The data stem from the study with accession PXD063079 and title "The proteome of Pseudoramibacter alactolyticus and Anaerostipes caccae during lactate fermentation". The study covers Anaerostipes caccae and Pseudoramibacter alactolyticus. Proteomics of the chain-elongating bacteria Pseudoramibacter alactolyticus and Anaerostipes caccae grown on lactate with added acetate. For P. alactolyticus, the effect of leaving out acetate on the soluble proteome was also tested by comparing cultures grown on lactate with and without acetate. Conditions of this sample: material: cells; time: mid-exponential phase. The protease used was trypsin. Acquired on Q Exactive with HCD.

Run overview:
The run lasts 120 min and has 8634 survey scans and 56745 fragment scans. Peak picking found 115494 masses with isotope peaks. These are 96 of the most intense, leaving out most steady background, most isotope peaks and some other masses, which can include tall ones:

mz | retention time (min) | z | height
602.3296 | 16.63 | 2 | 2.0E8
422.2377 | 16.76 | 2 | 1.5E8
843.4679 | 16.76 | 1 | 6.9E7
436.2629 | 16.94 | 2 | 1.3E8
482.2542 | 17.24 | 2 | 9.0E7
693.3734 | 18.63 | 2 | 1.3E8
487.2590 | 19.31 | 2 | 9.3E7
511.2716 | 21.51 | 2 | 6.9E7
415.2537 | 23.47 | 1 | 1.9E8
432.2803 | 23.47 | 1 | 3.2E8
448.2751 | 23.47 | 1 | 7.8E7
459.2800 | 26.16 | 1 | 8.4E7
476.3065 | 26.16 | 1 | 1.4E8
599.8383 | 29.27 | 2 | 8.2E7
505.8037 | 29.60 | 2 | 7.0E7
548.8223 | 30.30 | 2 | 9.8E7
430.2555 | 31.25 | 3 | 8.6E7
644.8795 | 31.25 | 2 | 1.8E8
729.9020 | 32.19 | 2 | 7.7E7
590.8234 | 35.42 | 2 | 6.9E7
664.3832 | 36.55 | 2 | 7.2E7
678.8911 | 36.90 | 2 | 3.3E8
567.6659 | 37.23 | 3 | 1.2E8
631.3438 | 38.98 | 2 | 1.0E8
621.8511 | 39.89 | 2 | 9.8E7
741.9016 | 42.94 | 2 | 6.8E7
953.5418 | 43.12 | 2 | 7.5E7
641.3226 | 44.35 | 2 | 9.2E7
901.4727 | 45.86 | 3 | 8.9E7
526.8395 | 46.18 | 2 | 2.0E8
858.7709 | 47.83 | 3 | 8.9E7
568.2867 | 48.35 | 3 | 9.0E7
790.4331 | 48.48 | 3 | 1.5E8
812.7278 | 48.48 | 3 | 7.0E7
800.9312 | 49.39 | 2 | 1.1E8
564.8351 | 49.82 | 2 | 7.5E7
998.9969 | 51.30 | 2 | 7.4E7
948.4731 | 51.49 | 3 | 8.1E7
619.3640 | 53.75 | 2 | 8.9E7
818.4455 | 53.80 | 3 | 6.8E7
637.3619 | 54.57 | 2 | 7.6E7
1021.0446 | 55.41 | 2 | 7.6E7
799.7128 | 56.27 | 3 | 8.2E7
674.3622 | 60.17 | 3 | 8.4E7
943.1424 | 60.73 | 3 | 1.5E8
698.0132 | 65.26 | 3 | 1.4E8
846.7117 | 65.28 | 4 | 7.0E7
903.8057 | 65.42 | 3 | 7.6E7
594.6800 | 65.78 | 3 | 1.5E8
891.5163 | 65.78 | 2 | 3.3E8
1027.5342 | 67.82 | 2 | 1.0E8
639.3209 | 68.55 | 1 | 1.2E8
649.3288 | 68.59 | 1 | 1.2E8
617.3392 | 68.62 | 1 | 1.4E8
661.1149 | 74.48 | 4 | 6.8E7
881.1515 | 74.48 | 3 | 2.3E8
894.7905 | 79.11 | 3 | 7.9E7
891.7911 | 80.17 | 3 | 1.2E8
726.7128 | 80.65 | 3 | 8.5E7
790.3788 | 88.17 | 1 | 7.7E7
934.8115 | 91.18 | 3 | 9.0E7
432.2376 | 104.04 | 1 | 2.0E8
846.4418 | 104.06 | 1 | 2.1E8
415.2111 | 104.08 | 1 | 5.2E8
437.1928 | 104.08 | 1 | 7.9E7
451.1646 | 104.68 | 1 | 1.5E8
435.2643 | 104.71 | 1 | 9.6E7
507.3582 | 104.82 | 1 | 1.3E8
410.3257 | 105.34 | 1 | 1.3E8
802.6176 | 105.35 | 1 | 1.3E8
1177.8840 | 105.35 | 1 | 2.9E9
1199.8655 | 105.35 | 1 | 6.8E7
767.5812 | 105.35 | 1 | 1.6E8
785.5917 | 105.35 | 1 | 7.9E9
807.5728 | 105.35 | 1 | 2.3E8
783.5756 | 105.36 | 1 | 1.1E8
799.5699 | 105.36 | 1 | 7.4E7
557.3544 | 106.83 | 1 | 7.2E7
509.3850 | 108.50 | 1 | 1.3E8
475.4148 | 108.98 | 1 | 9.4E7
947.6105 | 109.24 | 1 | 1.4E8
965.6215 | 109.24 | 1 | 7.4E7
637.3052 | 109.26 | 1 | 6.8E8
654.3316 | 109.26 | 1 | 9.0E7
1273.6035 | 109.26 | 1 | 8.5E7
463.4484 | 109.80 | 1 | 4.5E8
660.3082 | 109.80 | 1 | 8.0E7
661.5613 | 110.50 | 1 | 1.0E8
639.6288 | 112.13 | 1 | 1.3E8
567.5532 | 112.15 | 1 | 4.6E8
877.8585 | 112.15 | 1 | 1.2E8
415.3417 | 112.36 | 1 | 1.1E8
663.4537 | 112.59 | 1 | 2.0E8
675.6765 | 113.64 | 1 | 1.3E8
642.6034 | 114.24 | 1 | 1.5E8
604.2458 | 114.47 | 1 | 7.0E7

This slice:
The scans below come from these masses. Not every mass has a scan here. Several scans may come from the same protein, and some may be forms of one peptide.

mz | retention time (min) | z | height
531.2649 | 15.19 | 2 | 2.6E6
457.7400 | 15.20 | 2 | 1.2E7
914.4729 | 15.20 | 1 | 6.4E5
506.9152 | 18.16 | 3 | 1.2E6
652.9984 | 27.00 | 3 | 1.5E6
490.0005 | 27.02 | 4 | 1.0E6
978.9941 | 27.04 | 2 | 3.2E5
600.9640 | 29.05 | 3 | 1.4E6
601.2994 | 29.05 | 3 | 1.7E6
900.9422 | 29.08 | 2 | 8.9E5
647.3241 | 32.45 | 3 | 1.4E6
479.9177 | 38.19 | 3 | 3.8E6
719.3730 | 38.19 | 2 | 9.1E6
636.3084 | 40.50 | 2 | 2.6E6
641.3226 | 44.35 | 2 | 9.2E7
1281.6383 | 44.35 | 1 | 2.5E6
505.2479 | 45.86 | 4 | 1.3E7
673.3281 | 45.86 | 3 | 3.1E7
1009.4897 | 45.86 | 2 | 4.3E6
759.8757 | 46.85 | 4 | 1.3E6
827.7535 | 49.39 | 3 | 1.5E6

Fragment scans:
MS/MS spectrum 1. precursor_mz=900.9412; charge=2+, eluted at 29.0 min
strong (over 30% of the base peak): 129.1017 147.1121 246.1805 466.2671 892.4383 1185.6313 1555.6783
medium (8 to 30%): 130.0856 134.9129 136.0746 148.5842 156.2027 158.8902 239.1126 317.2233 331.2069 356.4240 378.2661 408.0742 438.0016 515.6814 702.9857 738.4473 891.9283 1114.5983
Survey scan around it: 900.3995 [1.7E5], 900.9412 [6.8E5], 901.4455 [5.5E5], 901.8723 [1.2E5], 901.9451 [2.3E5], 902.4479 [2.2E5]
Assignment: QTQEEAISRYEGYVK
Confidence: highly likely, 90%
Protein: Pyruvate:ferredoxin oxidoreductase (nifJ, E6MEU9)
Ion assignments: {"y1-H2O": 129.10, "y1-NH3": 130.09, "immonium Y": 136.07, "y1": 147.11, "y2": 246.18, "y4": 466.27, "prec-H2O^2+": 891.93, "prec-NH3^2+": 892.44, "y9": 1114.60, "y10": 1185.63, "b13": 1555.68}

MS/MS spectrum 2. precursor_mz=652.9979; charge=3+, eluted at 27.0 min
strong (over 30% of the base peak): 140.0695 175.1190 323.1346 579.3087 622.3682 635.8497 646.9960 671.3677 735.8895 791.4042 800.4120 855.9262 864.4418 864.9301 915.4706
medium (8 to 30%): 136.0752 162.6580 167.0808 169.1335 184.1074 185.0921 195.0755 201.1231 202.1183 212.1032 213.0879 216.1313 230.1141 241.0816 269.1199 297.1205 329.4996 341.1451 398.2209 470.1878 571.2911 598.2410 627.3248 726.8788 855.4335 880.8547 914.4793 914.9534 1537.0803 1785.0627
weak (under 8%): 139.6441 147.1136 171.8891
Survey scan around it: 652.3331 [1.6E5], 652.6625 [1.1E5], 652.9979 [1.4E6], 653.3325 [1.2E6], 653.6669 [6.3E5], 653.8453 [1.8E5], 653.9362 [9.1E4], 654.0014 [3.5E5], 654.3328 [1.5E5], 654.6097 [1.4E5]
Assignment: QTQEEAISRYEGYVKR
Confidence: almost certain, 99%
Protein: Pyruvate:ferredoxin oxidoreductase (nifJ, E6MEU9)
Ion assignments: {"immonium Y": 136.08, "y1": 175.12, "int IS": 201.12, "a2": 202.12, "b2-H2O": 212.10, "b2-NH3": 213.09, "b2": 230.11, "b3-NH3": 341.15, "b4-NH3": 470.19, "y9^2+": 579.31, "y5": 622.37, "y10^2+": 635.85, "prec-H2O^3+": 647.00, "y11^2+": 671.37, "y12-H2O^2+": 726.88, "y12^2+": 735.89, "y13-H2O^2+": 791.40, "y13^2+": 800.41, "y14-H2O^2+": 855.43, "y14-NH3^2+": 855.93, "y14^2+": 864.44, "y7": 914.48}

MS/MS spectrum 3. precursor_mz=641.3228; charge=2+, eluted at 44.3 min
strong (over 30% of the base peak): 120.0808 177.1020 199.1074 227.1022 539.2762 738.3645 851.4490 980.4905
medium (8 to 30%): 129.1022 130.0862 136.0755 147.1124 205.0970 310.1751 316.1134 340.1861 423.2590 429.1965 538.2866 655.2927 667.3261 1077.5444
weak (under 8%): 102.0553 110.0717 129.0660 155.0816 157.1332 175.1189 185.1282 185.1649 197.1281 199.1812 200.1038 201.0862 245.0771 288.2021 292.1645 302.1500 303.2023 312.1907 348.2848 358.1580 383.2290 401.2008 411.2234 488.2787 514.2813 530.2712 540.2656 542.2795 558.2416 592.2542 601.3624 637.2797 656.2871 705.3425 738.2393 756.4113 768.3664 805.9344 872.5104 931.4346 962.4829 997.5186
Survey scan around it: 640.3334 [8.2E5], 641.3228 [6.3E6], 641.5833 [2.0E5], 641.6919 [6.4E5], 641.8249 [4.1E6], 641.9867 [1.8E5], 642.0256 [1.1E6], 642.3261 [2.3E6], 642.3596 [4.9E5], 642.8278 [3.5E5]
Assignment: GFPEIAEDLYK
Confidence: almost certain, 99%
Protein: Pyruvate:ferredoxin oxidoreductase (nifJ, E6MEU9)
Ion assignments: {"immonium E": 102.06, "immonium F": 120.08, "y1-H2O": 129.10, "y1-NH3": 130.09, "immonium Y": 136.08, "y1": 147.11, "int IA-CO": 157.13, "a2": 177.10, "int IA": 185.13, "int PE-CO": 199.11, "int AE": 201.09, "b2": 205.10, "int PE": 227.10, "int ED": 245.08, "y2-H2O": 292.16, "b3": 302.15, "y2": 310.18, "int AED": 316.11, "int PEI": 340.19, "int EDL": 358.16, "int PEIA": 411.22, "y3": 423.26, "int IAED": 429.20, "y9-H2O^2+": 530.27, "y4": 538.29, "y9^2+": 539.28, "int PEIAE": 540.27, "int PEIAED": 655.29, "y5": 667.33, "y6": 738.36, "y7": 851.45, "y8-H2O": 962.48, "y8": 980.49, "y9": 1077.54}

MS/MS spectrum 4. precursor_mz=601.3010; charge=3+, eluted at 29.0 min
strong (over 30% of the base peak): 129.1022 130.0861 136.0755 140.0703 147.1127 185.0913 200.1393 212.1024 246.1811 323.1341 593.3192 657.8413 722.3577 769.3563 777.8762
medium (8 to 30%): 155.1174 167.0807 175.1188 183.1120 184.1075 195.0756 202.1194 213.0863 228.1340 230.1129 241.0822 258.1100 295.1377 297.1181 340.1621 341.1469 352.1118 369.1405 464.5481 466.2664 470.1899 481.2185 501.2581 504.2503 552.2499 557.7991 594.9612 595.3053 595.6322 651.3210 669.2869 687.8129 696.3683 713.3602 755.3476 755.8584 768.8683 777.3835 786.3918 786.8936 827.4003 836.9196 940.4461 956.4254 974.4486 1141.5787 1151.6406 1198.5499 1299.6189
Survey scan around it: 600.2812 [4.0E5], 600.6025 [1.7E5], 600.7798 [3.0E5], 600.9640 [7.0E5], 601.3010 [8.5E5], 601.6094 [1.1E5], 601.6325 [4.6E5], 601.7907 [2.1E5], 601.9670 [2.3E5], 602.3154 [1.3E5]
Assignment: QTQEEAISRYEGYVK via the M+1 peak
Confidence: almost certain, 99%
Protein: Pyruvate:ferredoxin oxidoreductase (nifJ, E6MEU9)
Ion assignments: {"y1-H2O": 129.10, "y1-NH3": 130.09, "immonium Y": 136.08, "y1": 147.11, "a2": 202.12, "b2-H2O": 212.10, "b2-NH3": 213.09, "b2": 230.11, "y2": 246.18, "int QE": 258.11, "b3-H2O": 340.16, "b3-NH3": 341.15, "y4": 466.27, "b4-NH3": 470.19, "y8^2+": 501.26, "y9^2+": 557.80, "y10^2+": 593.32, "prec-H2O^3+": 594.96, "y5": 595.31, "y11^2+": 657.84, "b6-H2O": 669.29, "b12-H2O^2+": 687.81, "y12-H2O^2+": 713.36, "y12^2+": 722.36, "b13-H2O^2+": 769.36, "y13-H2O^2+": 777.38, "y13-NH3^2+": 777.88, "y13^2+": 786.39, "y13^2+ isotope": 786.89, "y14^2+": 836.92}

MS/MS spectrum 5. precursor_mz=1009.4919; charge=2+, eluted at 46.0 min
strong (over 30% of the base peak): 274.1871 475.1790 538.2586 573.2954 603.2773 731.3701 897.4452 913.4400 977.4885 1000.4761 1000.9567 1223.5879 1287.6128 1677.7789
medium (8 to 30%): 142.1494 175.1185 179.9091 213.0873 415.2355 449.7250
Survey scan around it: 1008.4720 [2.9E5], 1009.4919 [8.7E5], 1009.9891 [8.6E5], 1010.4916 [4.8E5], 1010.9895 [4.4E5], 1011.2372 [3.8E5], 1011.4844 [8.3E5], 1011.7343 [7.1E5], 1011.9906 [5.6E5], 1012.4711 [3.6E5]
Assignment: KPDFDKFQDFIM[Oxidation]SEVR
Confidence: highly likely, 90%
Protein: Pyruvate:ferredoxin oxidoreductase (nifJ, E6MEU9)
Ion assignments: {"y1": 175.12, "int PD": 213.09, "y2": 274.19, "int PDFD": 475.18, "y5-CH4SO": 573.30, "b5": 603.28, "b6": 731.37, "y7": 897.45, "prec-CH4SO^2+": 977.49, "prec-H2O^2+": 1000.48, "prec-NH3^2+": 1000.96, "y10": 1287.61, "y13": 1677.78}

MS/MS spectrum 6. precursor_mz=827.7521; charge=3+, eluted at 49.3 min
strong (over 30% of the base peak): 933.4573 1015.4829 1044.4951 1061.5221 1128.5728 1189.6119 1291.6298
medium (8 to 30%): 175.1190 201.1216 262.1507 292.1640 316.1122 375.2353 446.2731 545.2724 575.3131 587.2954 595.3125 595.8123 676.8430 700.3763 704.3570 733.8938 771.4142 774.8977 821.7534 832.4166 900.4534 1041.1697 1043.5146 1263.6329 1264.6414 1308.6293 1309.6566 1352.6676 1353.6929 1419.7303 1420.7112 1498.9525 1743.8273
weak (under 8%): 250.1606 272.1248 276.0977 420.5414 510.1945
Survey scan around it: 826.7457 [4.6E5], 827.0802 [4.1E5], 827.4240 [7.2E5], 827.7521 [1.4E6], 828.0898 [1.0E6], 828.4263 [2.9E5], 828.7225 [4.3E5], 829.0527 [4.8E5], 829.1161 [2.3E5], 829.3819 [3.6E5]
Assignment: RGFPEIAEDLYKQTQEEAISR via the M+1 peak
Confidence: almost certain, 99%
Protein: Pyruvate:ferredoxin oxidoreductase (nifJ, E6MEU9)
Ion assignments: {"y1": 175.12, "int IS": 201.12, "y2": 262.15, "int YK": 292.16, "int AED": 316.11, "y3": 375.24, "y4": 446.27, "y5": 575.31, "b5": 587.30, "y10^2+": 595.31, "y10^2+ isotope": 595.81, "y11^2+": 676.84, "b6": 700.38, "y6": 704.36, "b7": 771.41, "y7": 832.42, "b8": 900.45, "y8": 933.46, "b9": 1015.48, "y9-H2O": 1043.51, "y9-NH3": 1044.50, "y9": 1061.52, "b10": 1128.57, "y10": 1189.61, "a11": 1263.63, "a11 isotope": 1264.64, "b11": 1291.63, "y11": 1352.67, "b12": 1419.73}

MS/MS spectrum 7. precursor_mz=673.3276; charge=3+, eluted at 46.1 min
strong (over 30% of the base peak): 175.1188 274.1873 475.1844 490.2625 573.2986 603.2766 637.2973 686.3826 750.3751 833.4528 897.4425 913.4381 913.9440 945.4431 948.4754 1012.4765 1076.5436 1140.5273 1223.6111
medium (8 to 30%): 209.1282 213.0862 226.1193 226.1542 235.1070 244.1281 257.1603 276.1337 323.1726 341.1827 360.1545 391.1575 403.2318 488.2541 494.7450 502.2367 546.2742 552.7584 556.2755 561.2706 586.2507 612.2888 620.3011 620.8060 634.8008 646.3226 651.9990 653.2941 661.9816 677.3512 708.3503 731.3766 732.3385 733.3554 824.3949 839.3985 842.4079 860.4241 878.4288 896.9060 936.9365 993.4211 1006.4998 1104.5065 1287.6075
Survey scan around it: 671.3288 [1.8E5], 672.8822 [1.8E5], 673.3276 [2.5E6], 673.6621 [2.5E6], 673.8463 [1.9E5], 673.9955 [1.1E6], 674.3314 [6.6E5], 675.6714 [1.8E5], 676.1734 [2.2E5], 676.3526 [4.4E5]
Same neutral mass as scan 5, at another charge and at about the same time. The peaks in common include scan 5's b5, b6, y1, y2, y7 and y10.
Assignment: KPDFDKFQDFIM[Oxidation]SEVR
Confidence: almost certain, 99%
Protein: Pyruvate:ferredoxin oxidoreductase (nifJ, E6MEU9)
Ion assignments: {"y1": 175.12, "b2-NH3": 209.13, "int PD": 213.09, "b2": 226.15, "int DK": 244.13, "y2-NH3": 257.16, "y2": 274.19, "int FQ": 276.13, "b3-H2O": 323.17, "b3": 341.18, "int PDF": 360.15, "y3": 403.23, "int PDFD": 475.18, "b4": 488.25, "y4": 490.26, "b8-H2O^2+": 494.75, "b9-NH3^2+": 552.76, "b9^2+": 561.27, "y5-CH4SO": 573.30, "b5-NH3": 586.25, "b5": 603.28, "b10^2+": 634.80, "y5": 637.30, "prec-CH4SO^3+": 652.00, "y6-CH4SO": 686.38, "y11^2+": 708.35, "b6": 731.38, "y6-NH3": 733.36, "y6": 750.38, "y7-CH4SO": 833.45, "y13^2+": 839.40, "b7-H2O": 860.42, "b7": 878.43, "y14^2+": 896.91, "y7": 897.44, "b15-H2O^2+": 913.44, "b15-H2O^2+ isotope": 913.94, "y15-NH3^2+": 936.94, "y15^2+": 945.44, "y8-CH4SO": 948.48, "b8": 1006.50, "y8": 1012.48, "y9-CH4SO": 1076.54, "b9-NH3": 1104.51, "y9": 1140.53, "y10-CH4SO": 1223.61, "y10": 1287.61}

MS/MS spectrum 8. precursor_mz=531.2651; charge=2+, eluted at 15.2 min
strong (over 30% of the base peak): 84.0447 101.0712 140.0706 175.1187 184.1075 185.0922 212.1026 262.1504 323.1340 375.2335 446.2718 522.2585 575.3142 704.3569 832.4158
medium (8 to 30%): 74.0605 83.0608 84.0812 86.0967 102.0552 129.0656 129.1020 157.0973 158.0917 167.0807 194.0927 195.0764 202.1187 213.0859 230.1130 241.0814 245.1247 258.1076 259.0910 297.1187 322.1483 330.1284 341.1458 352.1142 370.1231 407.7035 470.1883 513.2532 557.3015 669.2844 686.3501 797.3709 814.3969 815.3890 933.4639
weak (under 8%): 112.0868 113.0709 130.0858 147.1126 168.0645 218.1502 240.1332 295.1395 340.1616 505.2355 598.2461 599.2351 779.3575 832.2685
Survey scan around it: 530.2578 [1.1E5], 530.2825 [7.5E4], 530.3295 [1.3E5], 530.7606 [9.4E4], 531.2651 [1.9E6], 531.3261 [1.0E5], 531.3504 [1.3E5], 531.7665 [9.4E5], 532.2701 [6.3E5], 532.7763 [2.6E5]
Assignment: QTQEEAISR
Confidence: almost certain, 99%
Protein: Pyruvate:ferredoxin oxidoreductase (nifJ, E6MEU9)
Ion assignments: {"immonium T": 74.06, "immonium E-H2O": 84.04, "immonium L/I": 86.10, "a1": 101.07, "immonium E": 102.06, "immonium R-NH3": 112.09, "y1-NH3": 158.09, "y1": 175.12, "a2": 202.12, "b2-H2O": 212.10, "b2-NH3": 213.09, "b2": 230.11, "int EE-H2O": 241.08, "y2-NH3": 245.12, "int QE": 258.11, "int EE": 259.09, "y2": 262.15, "int EEA": 330.13, "b3-H2O": 340.16, "b3-NH3": 341.15, "y3": 375.23, "y7-H2O^2+": 407.70, "y4": 446.27, "b4-NH3": 470.19, "prec-H2O^2+": 522.26, "y5-H2O": 557.30, "y5": 575.31, "b5-H2O": 598.25, "b5-NH3": 599.24, "b6-H2O": 669.28, "y6-H2O": 686.35, "y6": 704.36, "y7-H2O": 814.40, "y7-NH3": 815.39, "y7": 832.42, "y8": 933.46}

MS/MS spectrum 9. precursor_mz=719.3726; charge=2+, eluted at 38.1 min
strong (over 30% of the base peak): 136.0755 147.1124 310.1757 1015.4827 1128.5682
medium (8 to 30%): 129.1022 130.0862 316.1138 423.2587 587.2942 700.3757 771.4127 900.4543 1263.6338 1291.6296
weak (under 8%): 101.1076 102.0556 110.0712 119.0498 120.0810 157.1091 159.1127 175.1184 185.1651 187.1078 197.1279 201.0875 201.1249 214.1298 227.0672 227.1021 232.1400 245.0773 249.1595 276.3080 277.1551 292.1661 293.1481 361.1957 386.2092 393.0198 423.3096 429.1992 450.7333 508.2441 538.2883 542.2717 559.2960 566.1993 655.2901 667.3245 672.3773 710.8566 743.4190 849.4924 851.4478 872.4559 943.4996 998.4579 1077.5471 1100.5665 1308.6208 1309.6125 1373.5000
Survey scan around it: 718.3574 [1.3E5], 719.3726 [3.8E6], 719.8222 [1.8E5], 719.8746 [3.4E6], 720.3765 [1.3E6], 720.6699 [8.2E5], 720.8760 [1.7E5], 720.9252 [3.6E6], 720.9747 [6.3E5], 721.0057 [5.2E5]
Against scan 3, the neutral mass is about 156.10 Da heavier. Shared peaks include scan 3's y1, y2, y3, y4, y5, y7 and y9. Moved by the same mass: scan 3's b2 to 361.20 (b3 here).
Assignment: RGFPEIAEDLYK
Confidence: almost certain, 99%
Protein: Pyruvate:ferredoxin oxidoreductase (nifJ, E6MEU9)
Ion assignments: {"immonium K": 101.11, "immonium E": 102.06, "immonium F": 120.08, "y1-H2O": 129.10, "y1-NH3": 130.09, "immonium Y": 136.08, "y1": 147.11, "int AE": 201.09, "b2": 214.13, "int ED-H2O": 227.07, "int PE": 227.10, "int ED": 245.08, "int LY-CO": 249.16, "int LY": 277.16, "y2-H2O": 292.17, "y2-NH3": 293.15, "y2": 310.18, "int AED": 316.11, "b3": 361.20, "b7^2+": 386.21, "y3": 423.26, "int IAED": 429.20, "b8^2+": 450.73, "b9^2+": 508.24, "y4": 538.29, "a5": 559.30, "b5": 587.29, "int PEIAED": 655.29, "y5": 667.32, "a6": 672.38, "b6": 700.38, "prec-NH3^2+": 710.86, "a7": 743.42, "b7": 771.41, "y7": 851.45, "a8": 872.46, "b8": 900.45, "b9-NH3": 998.46, "b9": 1015.48, "y9": 1077.55, "a10": 1100.57, "b10": 1128.57, "y11-H2O": 1263.63, "b11": 1291.63}

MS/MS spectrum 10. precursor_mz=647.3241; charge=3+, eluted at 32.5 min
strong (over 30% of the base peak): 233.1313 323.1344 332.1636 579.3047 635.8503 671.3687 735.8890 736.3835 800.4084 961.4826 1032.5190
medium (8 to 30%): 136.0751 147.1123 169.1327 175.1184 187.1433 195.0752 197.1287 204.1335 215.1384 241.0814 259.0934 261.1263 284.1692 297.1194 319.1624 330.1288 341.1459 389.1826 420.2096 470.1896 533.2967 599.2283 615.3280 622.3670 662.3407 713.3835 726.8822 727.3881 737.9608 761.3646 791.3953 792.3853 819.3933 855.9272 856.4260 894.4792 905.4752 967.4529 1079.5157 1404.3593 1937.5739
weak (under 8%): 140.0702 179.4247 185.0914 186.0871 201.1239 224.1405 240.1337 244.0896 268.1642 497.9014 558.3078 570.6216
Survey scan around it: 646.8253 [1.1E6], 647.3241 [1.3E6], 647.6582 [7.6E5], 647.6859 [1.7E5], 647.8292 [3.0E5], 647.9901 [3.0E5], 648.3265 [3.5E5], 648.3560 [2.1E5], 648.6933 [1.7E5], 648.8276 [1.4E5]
Relative to scan 2, the neutral mass is about 17.02 Da lighter. Shared peaks include scan 2's y1, y5, y9^2+, y10^2+, y11^2+, y12^2+ and y13^2+.
Assignment: [Gln->pyro-Glu]-QTQEEAISRYEGYVKR
Confidence: highly likely, 90%
Protein: Pyruvate:ferredoxin oxidoreductase (nifJ, E6MEU9)
Ion assignments: {"immonium Y": 136.08, "y1": 175.12, "a2": 185.09, "b2-H2O": 195.08, "b3-H2O": 323.13, "int EEA": 330.13, "b3": 341.15, "b4": 470.19, "y9^2+": 579.30, "b5": 599.23, "y5": 622.37, "y10^2+": 635.85, "y11^2+": 671.37, "y12-H2O^2+": 726.88, "y12-H2O^2+ isotope": 727.39, "y12^2+": 735.89, "y13-H2O^2+": 791.40, "y13^2+": 800.41, "y14-NH3^2+": 855.93, "y14-NH3^2+ isotope": 856.43}

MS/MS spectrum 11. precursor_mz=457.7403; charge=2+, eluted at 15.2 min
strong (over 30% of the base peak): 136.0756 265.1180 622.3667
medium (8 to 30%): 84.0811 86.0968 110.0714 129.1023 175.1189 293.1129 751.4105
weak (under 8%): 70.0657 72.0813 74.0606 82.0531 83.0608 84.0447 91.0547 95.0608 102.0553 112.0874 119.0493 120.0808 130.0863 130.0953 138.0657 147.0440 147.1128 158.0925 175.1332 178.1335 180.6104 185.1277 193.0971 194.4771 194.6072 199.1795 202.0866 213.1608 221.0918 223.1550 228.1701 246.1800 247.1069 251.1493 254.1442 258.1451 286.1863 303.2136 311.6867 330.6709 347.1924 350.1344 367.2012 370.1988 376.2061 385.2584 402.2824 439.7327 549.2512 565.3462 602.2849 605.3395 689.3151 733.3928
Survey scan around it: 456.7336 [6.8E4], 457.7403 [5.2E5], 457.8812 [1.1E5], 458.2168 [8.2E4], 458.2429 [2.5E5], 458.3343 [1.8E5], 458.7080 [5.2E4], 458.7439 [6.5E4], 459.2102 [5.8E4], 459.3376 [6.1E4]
Assignment: YEGYVKR
Confidence: almost certain, 99%
Protein: Pyruvate:ferredoxin oxidoreductase (nifJ, E6MEU9)
Ion assignments: {"immonium V": 72.08, "immonium E-H2O": 84.04, "immonium K-NH3": 84.08, "immonium E": 102.06, "immonium R-NH3": 112.09, "immonium Y": 136.08, "y1-NH3": 158.09, "y1": 175.12, "int GY-CO": 193.10, "int GY": 221.09, "int VK": 228.17, "a2": 265.12, "y2-NH3": 286.19, "b2": 293.11, "y2": 303.21, "y5^2+": 311.69, "b3": 350.13, "y6-H2O^2+": 367.20, "y6^2+": 376.21, "y3-NH3": 385.26, "y3": 402.28, "y4": 565.35, "y5-NH3": 605.34, "y5": 622.37, "y6-H2O": 733.39, "y6": 751.41}

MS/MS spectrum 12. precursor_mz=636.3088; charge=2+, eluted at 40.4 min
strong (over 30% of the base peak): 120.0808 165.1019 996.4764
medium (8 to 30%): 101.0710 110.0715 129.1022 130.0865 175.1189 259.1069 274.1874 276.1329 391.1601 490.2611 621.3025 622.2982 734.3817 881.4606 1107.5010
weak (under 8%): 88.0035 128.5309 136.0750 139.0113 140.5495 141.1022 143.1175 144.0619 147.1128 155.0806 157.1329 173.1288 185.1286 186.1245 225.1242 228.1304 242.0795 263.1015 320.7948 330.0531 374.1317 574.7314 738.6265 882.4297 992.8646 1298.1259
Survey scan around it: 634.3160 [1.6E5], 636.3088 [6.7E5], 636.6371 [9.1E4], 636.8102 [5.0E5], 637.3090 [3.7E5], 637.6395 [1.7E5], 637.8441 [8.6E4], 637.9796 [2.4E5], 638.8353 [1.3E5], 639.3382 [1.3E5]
Against scan 7, this peptide measures about 746.36 Da lighter. The peaks in common include that scan's y1, y2 and y4.
Assignment: FQDFIMSEVR
Confidence: almost certain, 99%
Protein: Pyruvate:ferredoxin oxidoreductase (nifJ, E6MEU9)
Ion assignments: {"immonium Q": 101.07, "immonium F": 120.08, "y1": 175.12, "b2-NH3": 259.11, "int DF": 263.10, "y2": 274.19, "b2": 276.13, "b3-NH3": 374.13, "b3": 391.16, "y4": 490.26, "y5": 621.30, "y6": 734.38, "y7": 881.46, "y8": 996.48, "y9-NH3": 1107.50}

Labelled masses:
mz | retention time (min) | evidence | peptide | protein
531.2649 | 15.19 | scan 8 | QTQEEAISR | nifJ
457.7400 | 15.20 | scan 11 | YEGYVKR | nifJ
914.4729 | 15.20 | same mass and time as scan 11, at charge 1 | YEGYVKR | nifJ
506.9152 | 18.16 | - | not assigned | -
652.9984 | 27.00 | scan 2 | QTQEEAISRYEGYVKR | nifJ
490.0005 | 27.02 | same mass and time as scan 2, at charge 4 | QTQEEAISRYEGYVKR | nifJ
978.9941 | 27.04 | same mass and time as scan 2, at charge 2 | QTQEEAISRYEGYVKR | nifJ
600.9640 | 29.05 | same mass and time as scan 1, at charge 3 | QTQEEAISRYEGYVK | nifJ
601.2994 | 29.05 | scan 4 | QTQEEAISRYEGYVK via the M+1 peak | nifJ
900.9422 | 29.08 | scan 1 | QTQEEAISRYEGYVK | nifJ
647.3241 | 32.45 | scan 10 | [Gln->pyro-Glu]-QTQEEAISRYEGYVKR | nifJ
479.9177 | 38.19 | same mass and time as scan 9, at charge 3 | RGFPEIAEDLYK | nifJ
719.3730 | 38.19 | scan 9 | RGFPEIAEDLYK | nifJ
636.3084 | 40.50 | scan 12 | FQDFIMSEVR | nifJ
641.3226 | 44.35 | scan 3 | GFPEIAEDLYK | nifJ
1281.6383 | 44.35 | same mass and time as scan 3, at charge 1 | GFPEIAEDLYK | nifJ
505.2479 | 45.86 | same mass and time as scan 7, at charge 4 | KPDFDKFQDFIM[Oxidation]SEVR | nifJ
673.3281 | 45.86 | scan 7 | KPDFDKFQDFIM[Oxidation]SEVR | nifJ
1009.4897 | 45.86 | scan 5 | KPDFDKFQDFIM[Oxidation]SEVR | nifJ
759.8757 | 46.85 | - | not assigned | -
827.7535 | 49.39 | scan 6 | RGFPEIAEDLYKQTQEEAISR via the M+1 peak | nifJ

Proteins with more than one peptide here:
- Scans 1, 2, 3, 4, 5, 6, 7, 8, 9, 10, 11 and 12: 9 peptides of Pyruvate:ferredoxin oxidoreductase (nifJ, E6MEU9). These scans cover residues 1125-1140 and 1146-1173 of its 1175 residues.